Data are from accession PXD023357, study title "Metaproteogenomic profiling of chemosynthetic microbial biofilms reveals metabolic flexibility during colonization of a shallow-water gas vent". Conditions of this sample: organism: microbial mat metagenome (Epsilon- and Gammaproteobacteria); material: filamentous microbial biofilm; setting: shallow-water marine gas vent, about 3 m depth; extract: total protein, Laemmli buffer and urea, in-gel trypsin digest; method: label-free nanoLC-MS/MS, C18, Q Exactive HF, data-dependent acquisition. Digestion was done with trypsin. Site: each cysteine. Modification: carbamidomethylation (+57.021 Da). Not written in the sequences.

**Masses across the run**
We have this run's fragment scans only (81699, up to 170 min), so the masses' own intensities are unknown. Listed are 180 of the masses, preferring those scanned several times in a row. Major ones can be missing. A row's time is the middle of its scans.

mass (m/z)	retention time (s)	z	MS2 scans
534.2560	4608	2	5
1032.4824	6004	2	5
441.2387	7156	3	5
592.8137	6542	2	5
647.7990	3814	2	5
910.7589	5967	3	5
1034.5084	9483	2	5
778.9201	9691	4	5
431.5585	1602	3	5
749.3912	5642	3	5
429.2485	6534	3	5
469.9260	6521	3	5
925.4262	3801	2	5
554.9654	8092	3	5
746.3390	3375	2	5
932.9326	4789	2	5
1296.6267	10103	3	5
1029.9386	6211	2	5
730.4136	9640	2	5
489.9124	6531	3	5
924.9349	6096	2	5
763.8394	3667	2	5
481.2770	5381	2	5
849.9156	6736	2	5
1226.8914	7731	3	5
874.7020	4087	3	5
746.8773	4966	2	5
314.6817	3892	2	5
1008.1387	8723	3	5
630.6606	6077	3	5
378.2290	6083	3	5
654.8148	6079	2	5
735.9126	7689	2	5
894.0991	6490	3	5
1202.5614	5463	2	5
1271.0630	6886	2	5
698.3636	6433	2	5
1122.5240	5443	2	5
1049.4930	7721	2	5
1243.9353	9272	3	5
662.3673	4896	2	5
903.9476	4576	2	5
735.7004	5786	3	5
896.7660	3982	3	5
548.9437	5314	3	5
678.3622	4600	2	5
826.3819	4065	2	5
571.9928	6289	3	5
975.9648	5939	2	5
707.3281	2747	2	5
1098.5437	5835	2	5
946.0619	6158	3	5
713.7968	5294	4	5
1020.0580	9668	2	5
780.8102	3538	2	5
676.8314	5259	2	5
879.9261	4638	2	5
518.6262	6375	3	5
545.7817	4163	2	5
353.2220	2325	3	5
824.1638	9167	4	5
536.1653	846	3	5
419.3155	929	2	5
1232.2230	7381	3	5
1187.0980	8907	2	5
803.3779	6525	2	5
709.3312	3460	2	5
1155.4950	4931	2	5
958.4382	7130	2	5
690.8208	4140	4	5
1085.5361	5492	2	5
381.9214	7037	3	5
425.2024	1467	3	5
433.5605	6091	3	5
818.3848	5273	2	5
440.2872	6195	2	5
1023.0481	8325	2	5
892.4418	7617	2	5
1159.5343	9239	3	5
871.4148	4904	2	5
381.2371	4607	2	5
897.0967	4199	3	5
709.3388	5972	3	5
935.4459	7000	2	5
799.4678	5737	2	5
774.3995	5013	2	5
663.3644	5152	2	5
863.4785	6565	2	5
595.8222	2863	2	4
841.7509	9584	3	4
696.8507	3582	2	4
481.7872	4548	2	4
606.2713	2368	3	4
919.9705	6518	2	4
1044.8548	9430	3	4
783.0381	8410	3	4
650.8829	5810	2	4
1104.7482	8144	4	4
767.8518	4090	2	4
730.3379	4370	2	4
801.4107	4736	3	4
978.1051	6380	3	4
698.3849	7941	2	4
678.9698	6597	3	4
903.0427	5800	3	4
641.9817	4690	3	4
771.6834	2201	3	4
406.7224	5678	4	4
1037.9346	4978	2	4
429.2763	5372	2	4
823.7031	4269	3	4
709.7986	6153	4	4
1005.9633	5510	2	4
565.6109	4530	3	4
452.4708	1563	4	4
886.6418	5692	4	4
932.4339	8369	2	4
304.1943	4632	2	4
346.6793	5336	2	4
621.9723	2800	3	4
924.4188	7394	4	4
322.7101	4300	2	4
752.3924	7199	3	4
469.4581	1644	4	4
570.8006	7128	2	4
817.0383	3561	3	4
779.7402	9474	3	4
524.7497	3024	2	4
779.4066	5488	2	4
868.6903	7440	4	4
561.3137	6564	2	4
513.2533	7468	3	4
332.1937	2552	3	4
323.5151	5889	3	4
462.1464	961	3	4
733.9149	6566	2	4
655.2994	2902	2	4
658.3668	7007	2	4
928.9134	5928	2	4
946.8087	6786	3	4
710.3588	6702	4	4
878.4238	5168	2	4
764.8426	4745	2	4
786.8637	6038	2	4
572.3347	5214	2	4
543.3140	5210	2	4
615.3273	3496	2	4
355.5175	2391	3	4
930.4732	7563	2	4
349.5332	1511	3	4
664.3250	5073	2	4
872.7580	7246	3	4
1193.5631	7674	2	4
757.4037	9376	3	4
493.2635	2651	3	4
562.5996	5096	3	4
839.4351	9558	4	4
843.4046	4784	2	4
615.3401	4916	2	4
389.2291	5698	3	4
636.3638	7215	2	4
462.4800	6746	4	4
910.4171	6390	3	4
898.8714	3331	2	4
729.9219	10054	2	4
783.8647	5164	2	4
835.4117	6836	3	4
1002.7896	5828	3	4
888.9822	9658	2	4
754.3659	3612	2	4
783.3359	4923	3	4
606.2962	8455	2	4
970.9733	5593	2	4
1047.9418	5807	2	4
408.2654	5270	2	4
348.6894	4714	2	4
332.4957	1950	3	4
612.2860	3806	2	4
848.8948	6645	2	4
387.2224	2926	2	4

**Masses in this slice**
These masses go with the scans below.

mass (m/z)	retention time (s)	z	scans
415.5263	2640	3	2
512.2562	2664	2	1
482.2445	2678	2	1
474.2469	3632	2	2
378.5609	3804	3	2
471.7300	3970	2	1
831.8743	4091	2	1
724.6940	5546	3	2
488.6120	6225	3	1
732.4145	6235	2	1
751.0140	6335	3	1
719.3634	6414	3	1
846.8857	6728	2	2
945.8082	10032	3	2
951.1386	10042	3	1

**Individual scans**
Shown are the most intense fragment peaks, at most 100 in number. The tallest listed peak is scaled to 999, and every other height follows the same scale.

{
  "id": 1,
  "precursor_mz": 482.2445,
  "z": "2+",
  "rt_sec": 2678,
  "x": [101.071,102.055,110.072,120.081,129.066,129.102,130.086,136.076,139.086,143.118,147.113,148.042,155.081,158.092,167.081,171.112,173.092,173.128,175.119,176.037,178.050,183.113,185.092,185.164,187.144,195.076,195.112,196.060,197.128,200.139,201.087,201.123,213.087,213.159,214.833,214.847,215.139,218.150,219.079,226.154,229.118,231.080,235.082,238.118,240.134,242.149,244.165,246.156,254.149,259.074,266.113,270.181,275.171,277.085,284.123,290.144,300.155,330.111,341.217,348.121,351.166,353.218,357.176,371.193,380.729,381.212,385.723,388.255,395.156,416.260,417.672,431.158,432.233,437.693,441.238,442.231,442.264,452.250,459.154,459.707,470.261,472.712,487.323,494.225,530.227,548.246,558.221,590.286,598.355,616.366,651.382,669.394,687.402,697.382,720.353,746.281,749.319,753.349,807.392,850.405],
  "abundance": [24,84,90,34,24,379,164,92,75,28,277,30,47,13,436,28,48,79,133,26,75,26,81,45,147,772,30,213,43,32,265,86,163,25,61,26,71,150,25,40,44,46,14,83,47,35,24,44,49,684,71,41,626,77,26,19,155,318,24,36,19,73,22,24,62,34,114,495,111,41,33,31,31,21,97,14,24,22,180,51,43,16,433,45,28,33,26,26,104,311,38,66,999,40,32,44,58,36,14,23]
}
Interpreted peaks: 147.113: y1, 218.150: y2, 275.171: y3, 388.255: y4, 487.323: y5, 244.165: y5++, 616.366: y6, 687.402: y7, 277.085: b2, 348.121: b3, 129.102: y1-H2O, 130.086: y1-NH3, 200.139: y2-H2O, 201.123: y2-NH3, 598.355: y6-H2O, 669.394: y7-H2O, 213.087: b2-CH4SO, 259.074: b2-H2O, 284.123: b3-CH4SO, 330.111: b3-H2O, 459.154: b4-H2O, 558.221: b5-H2O, 102.055: a1, 101.071: int GA-CO, 129.066: int GA, 143.118: int LG-CO, 171.112: int LG, 173.092: int AE-CO, 185.164: int VL-CO, 201.087: int AE, 213.159: int VL, 219.079: int M(ox)A, 229.118: int EV, 242.149: int LGA, 270.181: int VLG, 300.155: int AEV, 341.217: int VLGA
Leading candidate: EM(ox)AEVLGAK
Confidence: very high, 99%

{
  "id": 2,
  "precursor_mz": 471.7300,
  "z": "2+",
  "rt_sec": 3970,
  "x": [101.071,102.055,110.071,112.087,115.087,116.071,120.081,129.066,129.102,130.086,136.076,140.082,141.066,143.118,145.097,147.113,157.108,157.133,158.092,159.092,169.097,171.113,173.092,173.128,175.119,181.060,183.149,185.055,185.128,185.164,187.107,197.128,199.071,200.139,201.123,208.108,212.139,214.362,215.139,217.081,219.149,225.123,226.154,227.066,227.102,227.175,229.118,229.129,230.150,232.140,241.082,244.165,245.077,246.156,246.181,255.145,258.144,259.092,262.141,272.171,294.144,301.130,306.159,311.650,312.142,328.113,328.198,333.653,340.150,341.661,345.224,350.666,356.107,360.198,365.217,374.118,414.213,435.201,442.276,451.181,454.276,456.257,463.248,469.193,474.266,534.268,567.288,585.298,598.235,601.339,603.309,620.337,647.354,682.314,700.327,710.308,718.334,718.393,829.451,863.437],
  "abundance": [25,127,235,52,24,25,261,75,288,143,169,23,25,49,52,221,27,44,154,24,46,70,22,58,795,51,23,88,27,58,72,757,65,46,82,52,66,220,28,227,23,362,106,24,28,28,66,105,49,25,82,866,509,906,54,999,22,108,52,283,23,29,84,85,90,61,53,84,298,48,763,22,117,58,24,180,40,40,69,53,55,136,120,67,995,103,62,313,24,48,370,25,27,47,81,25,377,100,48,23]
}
Interpreted peaks: 175.119: y1, 246.156: y2, 345.224: y3, 474.266: y4, 603.309: y5, 718.334: y6, 225.123: b2, 340.150: b3, 469.193: b4, 598.235: b5, 157.108: y1-H2O, 158.092: y1-NH3, 229.129: y2-NH3, 328.198: y3-NH3, 456.257: y4-H2O, 585.298: y5-H2O, 700.327: y6-H2O, 350.666: y6-H2O++, 451.181: b4-H2O, 197.128: a2, 143.118: int VA-CO, 171.113: int VA, 201.123: int LD-CO, 217.081: int DE-CO, 227.066: int DE-H2O, 229.118: int LD, 241.082: int EE-H2O, 245.077: int DE, 259.092: int EE, 356.107: int DEE-H2O, 374.118: int DEE, 101.071: Q immonium, 102.055: E immonium, 112.087: R-NH3 immonium
Leading candidate: (pyro)-QLDEEVAR
Confidence: very high, 99%

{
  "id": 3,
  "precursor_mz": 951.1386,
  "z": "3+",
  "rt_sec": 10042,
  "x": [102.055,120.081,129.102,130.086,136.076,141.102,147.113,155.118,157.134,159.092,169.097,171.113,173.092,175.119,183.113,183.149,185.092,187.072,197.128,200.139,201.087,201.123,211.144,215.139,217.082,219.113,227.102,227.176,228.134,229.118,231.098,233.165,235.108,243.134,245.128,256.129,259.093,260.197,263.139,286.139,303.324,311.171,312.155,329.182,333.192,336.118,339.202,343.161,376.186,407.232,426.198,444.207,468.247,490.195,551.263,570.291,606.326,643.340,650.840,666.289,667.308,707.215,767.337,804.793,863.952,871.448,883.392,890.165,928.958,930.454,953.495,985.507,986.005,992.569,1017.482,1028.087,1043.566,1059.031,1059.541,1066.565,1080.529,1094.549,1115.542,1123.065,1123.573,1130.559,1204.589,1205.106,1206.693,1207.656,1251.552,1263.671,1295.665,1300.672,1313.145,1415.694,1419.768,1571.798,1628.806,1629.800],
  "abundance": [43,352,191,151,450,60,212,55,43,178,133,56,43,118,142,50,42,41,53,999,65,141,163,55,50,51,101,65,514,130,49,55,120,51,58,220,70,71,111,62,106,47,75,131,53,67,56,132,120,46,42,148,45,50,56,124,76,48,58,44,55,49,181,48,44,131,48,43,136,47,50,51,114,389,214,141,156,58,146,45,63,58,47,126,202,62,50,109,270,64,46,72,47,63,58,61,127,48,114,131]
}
Interpreted peaks: no assignments
Leading candidate: unassigned

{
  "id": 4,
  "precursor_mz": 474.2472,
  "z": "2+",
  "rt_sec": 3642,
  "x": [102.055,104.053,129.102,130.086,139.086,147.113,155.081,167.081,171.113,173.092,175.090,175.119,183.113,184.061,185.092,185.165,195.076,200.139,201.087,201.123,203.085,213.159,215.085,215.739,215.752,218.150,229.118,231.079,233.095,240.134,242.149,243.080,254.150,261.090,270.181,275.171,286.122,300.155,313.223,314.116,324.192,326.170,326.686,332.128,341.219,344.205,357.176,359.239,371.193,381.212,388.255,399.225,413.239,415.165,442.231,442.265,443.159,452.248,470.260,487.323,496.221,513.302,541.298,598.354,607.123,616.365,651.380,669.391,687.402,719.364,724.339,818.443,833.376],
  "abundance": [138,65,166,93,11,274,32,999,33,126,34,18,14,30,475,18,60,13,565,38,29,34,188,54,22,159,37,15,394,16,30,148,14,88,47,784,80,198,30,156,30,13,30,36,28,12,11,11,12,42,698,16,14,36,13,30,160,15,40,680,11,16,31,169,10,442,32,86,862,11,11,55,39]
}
Against scan 1, this peptide measures about 15.99 Da lighter. The peaks in common include scan 1's y1, y2, y3, y4, y5, y6 and y7. Shifted by that mass: that scan's b2 to 261.090, b3 to 332.128.
Interpreted peaks: 147.113: y1, 218.150: y2, 275.171: y3, 388.255: y4, 487.323: y5, 616.365: y6, 687.402: y7, 344.205: y7++, 818.443: y8, 261.090: b2, 332.128: b3, 129.102: y1-H2O, 130.086: y1-NH3, 200.139: y2-H2O, 201.123: y2-NH3, 598.354: y6-H2O, 669.391: y7-H2O, 243.080: b2-H2O, 314.116: b3-H2O, 443.159: b4-H2O, 102.055: a1, 233.095: a2, 171.113: int LG, 173.092: int AE-CO, 175.090: int MA-CO, 185.165: int VL-CO, 201.087: int AE, 203.085: int MA, 213.159: int VL, 229.118: int EV, 242.149: int LGA, 270.181: int VLG, 300.155: int AEV, 341.219: int VLGA, 399.225: int EVLG, 413.239: int AEVL, 104.053: M immonium
Leading candidate: EMAEVLGAK
Confidence: very high, 99%

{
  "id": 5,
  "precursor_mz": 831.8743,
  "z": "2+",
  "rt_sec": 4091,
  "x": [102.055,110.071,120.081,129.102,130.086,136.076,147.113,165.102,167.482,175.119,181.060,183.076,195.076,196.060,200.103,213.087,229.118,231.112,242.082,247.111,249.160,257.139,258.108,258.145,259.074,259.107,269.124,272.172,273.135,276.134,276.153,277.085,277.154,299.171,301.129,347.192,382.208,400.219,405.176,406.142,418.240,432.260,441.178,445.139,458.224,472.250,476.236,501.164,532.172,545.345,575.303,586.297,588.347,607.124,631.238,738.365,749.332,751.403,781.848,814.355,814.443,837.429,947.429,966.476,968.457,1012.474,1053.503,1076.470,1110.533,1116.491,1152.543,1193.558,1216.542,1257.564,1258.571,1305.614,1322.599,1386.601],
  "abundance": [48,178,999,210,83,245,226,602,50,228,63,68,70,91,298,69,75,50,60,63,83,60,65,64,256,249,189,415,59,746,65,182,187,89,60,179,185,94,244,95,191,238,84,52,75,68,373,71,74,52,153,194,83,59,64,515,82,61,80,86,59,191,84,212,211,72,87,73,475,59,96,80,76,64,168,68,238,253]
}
Interpreted peaks: 147.113: y1, 276.153: y2, 347.192: y3, 476.236: y4, 575.303: y5, 738.365: y6, 837.429: y7, 966.476: y8, 1053.503: y9, 1110.533: y10, 1257.564: y11, 276.134: b2, 405.176: b3, 129.102: y1-H2O, 130.086: y1-NH3, 258.145: y2-H2O, 458.224: y4-H2O, 1193.558: y11-CH4SO, 259.107: b2-NH3, 229.118: int EV, 258.108: int QE, 259.074: int EM(ox)-H2O, 277.085: int EM(ox), 102.055: E immonium, 120.081: F immonium, 136.076: Y immonium, 1258.571: y11 M+1
Leading candidate: FQEM(ox)GSEVYVEAEK as its M+1 isotope
Confidence: very high, 99%

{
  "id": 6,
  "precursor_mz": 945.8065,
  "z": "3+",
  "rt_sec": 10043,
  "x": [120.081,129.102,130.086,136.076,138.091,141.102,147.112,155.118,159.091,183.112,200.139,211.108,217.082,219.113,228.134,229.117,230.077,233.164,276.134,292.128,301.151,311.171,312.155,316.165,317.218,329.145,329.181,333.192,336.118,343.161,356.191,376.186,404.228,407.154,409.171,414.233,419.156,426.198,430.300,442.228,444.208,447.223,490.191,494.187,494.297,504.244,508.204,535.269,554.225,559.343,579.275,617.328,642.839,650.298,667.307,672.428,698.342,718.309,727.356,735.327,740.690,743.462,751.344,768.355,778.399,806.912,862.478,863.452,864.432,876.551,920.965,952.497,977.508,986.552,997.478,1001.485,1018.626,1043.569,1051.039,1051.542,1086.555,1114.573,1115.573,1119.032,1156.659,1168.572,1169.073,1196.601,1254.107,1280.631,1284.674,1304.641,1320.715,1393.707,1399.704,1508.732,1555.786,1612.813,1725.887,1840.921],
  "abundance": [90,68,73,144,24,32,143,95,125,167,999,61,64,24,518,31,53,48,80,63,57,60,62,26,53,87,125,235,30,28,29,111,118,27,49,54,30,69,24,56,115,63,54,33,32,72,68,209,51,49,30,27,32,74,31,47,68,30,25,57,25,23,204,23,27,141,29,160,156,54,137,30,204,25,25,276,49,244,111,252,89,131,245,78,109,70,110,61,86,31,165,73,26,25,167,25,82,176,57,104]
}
Interpreted peaks: no assignments
Leading candidate: no reliable match

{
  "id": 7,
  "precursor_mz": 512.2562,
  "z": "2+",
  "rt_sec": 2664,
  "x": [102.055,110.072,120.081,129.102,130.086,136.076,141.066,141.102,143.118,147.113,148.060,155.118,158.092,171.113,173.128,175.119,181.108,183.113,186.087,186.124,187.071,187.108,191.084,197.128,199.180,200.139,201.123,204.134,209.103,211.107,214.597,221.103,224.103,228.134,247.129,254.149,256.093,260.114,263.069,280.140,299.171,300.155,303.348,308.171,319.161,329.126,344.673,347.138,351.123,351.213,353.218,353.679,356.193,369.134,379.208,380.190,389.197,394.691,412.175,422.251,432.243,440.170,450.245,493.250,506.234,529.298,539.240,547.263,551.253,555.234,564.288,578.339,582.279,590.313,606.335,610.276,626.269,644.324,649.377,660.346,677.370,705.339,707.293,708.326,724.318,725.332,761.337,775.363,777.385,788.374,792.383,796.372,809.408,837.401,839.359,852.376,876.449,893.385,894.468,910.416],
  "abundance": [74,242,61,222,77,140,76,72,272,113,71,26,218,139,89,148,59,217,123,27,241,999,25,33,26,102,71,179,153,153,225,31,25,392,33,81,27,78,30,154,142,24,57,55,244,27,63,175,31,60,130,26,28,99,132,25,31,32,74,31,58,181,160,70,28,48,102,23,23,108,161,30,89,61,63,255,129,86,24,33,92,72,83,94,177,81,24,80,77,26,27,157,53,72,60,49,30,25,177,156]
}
Interpreted peaks: 187.108: y2, 347.138: y3, 555.234: y5, 626.269: y6, 725.332: y7, 796.372: y8, 910.416: y9, 228.134: b2, 299.171: b3, 606.335: b6, 677.370: b7, 837.401: b8, 329.126: y3-H2O, 893.385: y9-NH3, 211.107: b2-NH3, 660.346: b7-NH3, 200.139: a2, 578.339: a6, 649.377: a7, 809.408: a8, 280.140: int AHA, 308.171: int VAH, 356.193: int NAVA, 369.134: int HAC, 379.208: int AVAH, 440.170: int AHAC, 110.072: H immonium
Leading candidate: INAVAHACPA
Confidence: very high, 99%

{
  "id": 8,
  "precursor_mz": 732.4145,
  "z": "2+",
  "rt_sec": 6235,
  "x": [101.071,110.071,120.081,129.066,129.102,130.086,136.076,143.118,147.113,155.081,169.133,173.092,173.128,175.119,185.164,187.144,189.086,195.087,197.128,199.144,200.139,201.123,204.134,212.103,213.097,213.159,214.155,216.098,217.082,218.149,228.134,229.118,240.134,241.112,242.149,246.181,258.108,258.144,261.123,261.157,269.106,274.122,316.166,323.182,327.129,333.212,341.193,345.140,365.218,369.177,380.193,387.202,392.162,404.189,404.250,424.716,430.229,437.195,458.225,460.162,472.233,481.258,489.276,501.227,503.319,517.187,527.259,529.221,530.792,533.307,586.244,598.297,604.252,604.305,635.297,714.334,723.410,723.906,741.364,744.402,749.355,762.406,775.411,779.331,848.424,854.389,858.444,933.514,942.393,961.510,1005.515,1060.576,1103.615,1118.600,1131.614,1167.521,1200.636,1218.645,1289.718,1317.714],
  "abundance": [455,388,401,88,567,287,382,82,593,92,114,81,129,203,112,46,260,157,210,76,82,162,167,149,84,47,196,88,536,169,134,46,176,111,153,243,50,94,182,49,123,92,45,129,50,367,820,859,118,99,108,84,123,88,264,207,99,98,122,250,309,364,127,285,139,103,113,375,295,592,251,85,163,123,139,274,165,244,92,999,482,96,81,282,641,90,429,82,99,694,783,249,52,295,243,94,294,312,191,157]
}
Interpreted peaks: 147.113: y1, 246.181: y2, 333.212: y3, 404.250: y4, 503.319: y5, 749.355: b7, 848.424: b8, 424.716: b8++, 961.510: b9, 481.258: b9++, 1060.576: b10, 530.792: b10++, 1131.614: b11, 1218.645: b12, 1317.714: b13, 129.102: y1-H2O, 130.086: y1-NH3, 1289.718: y13-H2O, 1200.636: b12-H2O, 933.514: a9, 1103.615: a11, 723.410: precursor-H2O++, 723.906: precursor-NH3++, 240.134: int ASV-H2O, 258.144: int ASV, 136.076: Y immonium
Leading candidate: RYASVGDVIVASVK
Confidence: very high, 99%

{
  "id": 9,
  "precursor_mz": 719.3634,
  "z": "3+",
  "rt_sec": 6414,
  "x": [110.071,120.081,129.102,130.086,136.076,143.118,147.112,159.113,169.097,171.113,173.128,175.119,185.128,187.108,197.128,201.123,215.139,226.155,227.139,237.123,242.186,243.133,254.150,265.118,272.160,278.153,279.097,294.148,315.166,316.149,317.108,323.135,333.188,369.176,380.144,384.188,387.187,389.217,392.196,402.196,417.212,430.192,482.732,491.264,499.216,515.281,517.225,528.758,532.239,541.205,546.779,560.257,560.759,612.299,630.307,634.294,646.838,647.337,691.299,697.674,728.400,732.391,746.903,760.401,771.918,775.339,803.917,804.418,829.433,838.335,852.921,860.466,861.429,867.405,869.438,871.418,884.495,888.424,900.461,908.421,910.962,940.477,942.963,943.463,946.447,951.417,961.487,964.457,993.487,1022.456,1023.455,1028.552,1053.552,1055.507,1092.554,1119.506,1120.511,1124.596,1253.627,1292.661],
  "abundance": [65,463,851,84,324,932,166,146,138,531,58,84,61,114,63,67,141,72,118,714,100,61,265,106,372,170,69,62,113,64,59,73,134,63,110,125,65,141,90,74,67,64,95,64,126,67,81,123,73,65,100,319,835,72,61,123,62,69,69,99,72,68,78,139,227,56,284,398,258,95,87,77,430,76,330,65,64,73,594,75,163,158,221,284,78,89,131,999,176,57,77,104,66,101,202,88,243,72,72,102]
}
Interpreted peaks: 147.112: y1, 278.153: y2, 392.196: y3, 491.264: y4, 867.405: y8, 964.457: y9, 482.732: y9++, 1092.554: y10, 546.779: y10++, 1292.661: y12, 646.838: y12++, 760.401: y15++, 803.917: y16++, 861.429: y17++, 942.963: y18++, 993.487: y19++, 171.113: b2, 272.160: b3, 129.102: y1-H2O, 130.086: y1-NH3, 900.461: y9-CH4SO, 946.447: y9-H2O, 1028.552: y10-CH4SO, 728.400: y15-CH4SO++, 771.918: y16-CH4SO++, 829.433: y17-CH4SO++, 852.921: y17-NH3++, 910.962: y18-CH4SO++, 961.487: y19-CH4SO++, 254.150: b3-H2O, 417.212: b4-H2O, 532.239: b5-H2O, 143.118: a2, 315.166: int SGGL, 317.108: int DSGG, 380.144: int TYD, 136.076: Y immonium, 647.337: y12++ M+1, 804.418: y16++ M+1, 943.463: y18++ M+1
Leading candidate: GLTYDSGGLSLKPGTAM(ox)VNMK
Confidence: very high, 99%

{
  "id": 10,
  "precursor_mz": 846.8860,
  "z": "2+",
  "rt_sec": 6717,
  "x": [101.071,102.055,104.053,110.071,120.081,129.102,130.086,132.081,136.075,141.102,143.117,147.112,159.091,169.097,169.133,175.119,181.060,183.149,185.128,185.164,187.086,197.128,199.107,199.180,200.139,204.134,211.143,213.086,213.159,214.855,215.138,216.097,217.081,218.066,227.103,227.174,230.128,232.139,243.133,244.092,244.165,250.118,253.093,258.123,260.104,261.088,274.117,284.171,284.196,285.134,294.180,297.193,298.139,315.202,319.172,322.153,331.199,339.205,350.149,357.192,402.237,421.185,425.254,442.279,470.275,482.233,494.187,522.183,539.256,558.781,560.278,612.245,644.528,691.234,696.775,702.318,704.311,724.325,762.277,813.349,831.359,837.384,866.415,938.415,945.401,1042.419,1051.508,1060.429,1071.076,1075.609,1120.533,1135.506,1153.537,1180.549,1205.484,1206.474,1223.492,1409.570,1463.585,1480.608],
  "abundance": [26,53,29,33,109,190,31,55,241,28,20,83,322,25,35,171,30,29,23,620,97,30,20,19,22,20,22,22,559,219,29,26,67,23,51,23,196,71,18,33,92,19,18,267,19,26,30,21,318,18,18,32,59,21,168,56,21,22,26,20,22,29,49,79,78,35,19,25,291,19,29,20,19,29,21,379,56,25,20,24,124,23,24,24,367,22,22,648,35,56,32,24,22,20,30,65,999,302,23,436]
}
Interpreted peaks: 175.119: y1, 232.139: y2, 319.172: y3, 482.233: y4, 539.256: y5, 702.318: y6, 831.359: y7, 945.401: y8, 1060.429: y9, 1223.492: y10, 612.245: y10++, 1409.570: y11, 1480.608: y12, 213.159: b2, 284.196: b3, 470.275: b4, 813.349: y7-H2O, 1042.419: y9-H2O, 1205.484: y10-H2O, 1206.474: y10-NH3, 696.775: y11-NH3++, 1463.585: y12-NH3, 185.164: a2, 442.279: a4, 216.097: int NE-CO, 230.128: int AW-CO, 244.092: int NE, 258.123: int AW, 322.153: int WY-CO, 350.149: int WY, 357.192: int VAW, 421.185: int AWY, 522.183: int YDNE, 102.055: E immonium, 136.075: Y immonium, 159.091: W immonium
Leading candidate: LVAWYDNEYGYSGR
Confidence: very high, 99%

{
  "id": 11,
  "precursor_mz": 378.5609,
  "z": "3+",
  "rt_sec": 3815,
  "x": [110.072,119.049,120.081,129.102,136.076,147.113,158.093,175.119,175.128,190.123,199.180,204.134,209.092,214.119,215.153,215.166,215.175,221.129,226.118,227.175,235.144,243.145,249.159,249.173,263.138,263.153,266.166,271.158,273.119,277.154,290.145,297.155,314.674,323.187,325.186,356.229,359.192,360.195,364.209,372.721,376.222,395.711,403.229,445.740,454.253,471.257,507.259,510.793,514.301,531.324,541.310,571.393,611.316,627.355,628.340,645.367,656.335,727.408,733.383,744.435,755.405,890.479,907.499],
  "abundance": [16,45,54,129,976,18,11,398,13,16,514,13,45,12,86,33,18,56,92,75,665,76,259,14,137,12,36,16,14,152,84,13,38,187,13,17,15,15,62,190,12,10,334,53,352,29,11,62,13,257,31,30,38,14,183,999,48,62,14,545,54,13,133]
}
Interpreted peaks: 175.119: y1, 290.145: y2, 403.229: y3, 531.324: y4, 266.166: y4++, 645.367: y5, 323.187: y5++, 744.435: y6, 372.721: y6++, 907.499: y7, 454.253: y7++, 510.793: y8++, 227.175: b2, 158.093: y1-NH3, 273.119: y2-NH3, 514.301: y4-NH3, 627.355: y5-H2O, 628.340: y5-NH3, 314.674: y5-NH3++, 727.408: y6-NH3, 364.209: y6-NH3++, 890.479: y7-NH3, 445.740: y7-NH3++, 199.180: a2, 214.119: int VN, 235.144: int YV-CO, 243.145: int NK, 249.159: int IY-CO, 263.138: int YV, 277.154: int IY, 356.229: int NKL, 376.222: int IYV, 471.257: int NKLD, 136.076: Y immonium
Leading candidate: IIYVNKLDR
Confidence: very high, 99%

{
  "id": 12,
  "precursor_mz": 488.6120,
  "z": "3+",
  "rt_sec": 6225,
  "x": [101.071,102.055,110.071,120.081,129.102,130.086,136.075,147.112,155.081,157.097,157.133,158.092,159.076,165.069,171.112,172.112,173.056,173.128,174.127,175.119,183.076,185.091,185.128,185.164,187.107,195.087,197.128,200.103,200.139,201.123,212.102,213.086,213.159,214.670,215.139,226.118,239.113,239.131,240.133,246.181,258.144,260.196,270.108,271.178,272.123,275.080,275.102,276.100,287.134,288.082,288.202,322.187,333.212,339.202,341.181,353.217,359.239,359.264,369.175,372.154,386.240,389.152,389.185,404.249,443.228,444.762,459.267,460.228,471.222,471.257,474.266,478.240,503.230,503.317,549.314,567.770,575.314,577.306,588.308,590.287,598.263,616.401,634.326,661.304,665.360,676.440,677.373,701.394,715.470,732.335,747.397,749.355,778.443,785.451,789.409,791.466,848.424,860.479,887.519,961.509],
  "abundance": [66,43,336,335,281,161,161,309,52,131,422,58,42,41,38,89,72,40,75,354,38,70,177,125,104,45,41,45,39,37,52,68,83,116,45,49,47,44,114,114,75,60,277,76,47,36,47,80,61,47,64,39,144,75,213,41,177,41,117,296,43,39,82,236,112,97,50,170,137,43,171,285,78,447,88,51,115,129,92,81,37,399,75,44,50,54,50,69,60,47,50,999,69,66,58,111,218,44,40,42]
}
Same neutral mass as scan 8, in a different charge state and at about the same time. The peaks in common include that scan's b7, b8, b9, y1, y2, y3, y4 and y5.
Interpreted peaks: 147.112: y1, 246.181: y2, 333.212: y3, 404.249: y4, 503.317: y5, 616.401: y6, 715.470: y7, 887.519: y9, 478.240: b4, 577.306: b5, 634.326: b6, 749.355: b7, 848.424: b8, 961.509: b9, 129.102: y1-H2O, 130.086: y1-NH3, 386.240: y4-H2O, 460.228: b4-H2O, 732.335: b7-NH3, 549.314: a5, 240.133: int ASV-H2O, 258.144: int ASV, 272.123: int VGD, 136.075: Y immonium
Leading candidate: RYASVGDVIVASVK
Confidence: very high, 99%

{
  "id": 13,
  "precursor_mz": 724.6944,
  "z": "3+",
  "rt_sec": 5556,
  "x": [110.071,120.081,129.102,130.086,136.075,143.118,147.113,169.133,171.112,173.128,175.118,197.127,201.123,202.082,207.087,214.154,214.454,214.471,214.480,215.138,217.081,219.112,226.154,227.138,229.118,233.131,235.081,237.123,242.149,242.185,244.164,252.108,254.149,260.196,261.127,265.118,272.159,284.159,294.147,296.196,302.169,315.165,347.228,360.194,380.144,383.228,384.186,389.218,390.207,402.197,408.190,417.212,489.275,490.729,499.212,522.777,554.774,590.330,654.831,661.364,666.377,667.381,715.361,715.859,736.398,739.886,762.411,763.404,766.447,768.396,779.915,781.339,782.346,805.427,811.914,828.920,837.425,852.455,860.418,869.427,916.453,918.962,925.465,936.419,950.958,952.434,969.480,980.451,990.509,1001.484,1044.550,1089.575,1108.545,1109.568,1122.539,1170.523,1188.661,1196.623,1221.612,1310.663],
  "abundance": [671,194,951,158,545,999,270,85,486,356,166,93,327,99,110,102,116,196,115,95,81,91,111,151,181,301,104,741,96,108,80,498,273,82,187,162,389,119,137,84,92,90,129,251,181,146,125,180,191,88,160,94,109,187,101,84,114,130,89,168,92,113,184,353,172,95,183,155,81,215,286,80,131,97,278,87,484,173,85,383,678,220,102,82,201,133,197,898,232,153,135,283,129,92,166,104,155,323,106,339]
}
Relative to scan 9, the neutral mass is about 15.99 Da heavier. Recurring here: that scan's b2, b3 and y1. Shifted by that mass, divided by the ion's charge: that scan's y2 to 294.147, y3 to 408.190, y9 to 980.451, y9++ to 490.729, y10 to 1108.545.
Interpreted peaks: 147.113: y1, 294.147: y2, 408.190: y3, 980.451: y9, 490.729: y9++, 1108.545: y10, 554.774: y10++, 654.831: y12++, 739.886: y14++, 768.396: y15++, 811.914: y16++, 869.427: y17++, 950.958: y18++, 1001.484: y19++, 171.112: b2, 272.159: b3, 129.102: y1-H2O, 130.086: y1-NH3, 916.453: y9-CH4SO, 1044.550: y10-CH4SO, 522.777: y10-CH4SO++, 736.398: y15-CH4SO++, 779.915: y16-CH4SO++, 837.425: y17-CH4SO++, 860.418: y17-H2O++, 918.962: y18-CH4SO++, 969.480: y19-CH4SO++, 254.149: b3-H2O, 417.212: b4-H2O, 715.361: b15-H2O++, 715.859: b15-NH3++, 143.118: a2, 244.164: a3, 202.082: int SGG, 315.165: int SGGL, 380.144: int TYD, 136.075: Y immonium
Leading candidate: GLTYDSGGLSLKPGTAM(ox)VNM(ox)K
Confidence: very high, 99%

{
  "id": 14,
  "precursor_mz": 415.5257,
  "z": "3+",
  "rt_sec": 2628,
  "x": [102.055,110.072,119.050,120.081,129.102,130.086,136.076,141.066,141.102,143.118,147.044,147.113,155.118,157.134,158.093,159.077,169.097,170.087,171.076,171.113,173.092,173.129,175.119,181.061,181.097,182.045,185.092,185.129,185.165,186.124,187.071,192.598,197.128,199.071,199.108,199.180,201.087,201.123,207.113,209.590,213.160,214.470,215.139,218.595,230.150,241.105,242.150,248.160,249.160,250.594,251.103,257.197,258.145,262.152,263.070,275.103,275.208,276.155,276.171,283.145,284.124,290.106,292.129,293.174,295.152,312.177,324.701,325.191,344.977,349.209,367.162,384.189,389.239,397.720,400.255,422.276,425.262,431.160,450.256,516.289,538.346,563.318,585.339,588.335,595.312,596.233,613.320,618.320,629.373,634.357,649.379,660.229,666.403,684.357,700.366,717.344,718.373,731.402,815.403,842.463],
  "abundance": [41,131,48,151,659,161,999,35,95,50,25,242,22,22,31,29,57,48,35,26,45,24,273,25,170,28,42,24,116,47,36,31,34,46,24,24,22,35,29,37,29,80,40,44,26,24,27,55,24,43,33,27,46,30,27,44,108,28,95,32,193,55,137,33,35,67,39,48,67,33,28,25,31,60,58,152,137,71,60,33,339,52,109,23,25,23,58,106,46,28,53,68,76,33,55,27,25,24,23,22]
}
Interpreted peaks: 147.113: y1, 275.208: y2, 422.276: y3, 585.339: y4, 293.174: y4++, 700.366: y5, 169.097: b2, 284.124: b3, 431.160: b4, 660.229: b6, 129.102: y1-H2O, 130.086: y1-NH3, 257.197: y2-H2O, 367.162: b4-CH4SO, 596.233: b6-CH4SO, 141.102: a2, 120.081: F immonium, 136.076: Y immonium
Leading candidate: PADM(ox)NDYFKK
Confidence: very high, 99%

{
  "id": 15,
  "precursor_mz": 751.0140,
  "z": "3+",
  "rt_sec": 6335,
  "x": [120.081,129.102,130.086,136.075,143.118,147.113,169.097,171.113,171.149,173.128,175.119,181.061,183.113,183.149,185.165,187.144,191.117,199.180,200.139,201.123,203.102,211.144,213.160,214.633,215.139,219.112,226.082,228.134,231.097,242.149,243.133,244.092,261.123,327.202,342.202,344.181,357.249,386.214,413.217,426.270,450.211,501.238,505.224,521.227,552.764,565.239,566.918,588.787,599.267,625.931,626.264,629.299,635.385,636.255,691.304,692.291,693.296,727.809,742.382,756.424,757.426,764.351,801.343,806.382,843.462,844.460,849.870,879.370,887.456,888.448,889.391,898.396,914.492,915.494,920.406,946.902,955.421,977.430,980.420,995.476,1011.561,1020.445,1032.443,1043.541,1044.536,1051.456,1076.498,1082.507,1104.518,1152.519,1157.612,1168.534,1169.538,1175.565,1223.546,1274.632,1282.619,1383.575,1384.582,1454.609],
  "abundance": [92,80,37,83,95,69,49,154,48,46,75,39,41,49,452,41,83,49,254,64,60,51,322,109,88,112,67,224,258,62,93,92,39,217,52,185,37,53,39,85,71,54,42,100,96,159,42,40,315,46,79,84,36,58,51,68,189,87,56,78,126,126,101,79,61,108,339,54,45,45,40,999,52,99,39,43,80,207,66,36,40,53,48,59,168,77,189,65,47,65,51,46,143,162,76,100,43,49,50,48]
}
Interpreted peaks: no assignments
Leading candidate: unassigned

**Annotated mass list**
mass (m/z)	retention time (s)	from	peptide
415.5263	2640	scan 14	PADM(ox)NDYFKK
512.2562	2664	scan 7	INAVAHACPA
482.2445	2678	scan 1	EM(ox)AEVLGAK
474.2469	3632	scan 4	EMAEVLGAK
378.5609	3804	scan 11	IIYVNKLDR
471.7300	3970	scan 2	(pyro)-QLDEEVAR
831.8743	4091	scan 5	FQEM(ox)GSEVYVEAEK as its M+1 isotope
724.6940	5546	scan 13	GLTYDSGGLSLKPGTAM(ox)VNM(ox)K
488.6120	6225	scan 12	RYASVGDVIVASVK
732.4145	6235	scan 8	RYASVGDVIVASVK
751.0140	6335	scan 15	no label
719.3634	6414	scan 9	GLTYDSGGLSLKPGTAM(ox)VNMK
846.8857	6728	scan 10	LVAWYDNEYGYSGR
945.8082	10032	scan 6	no label
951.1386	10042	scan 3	no label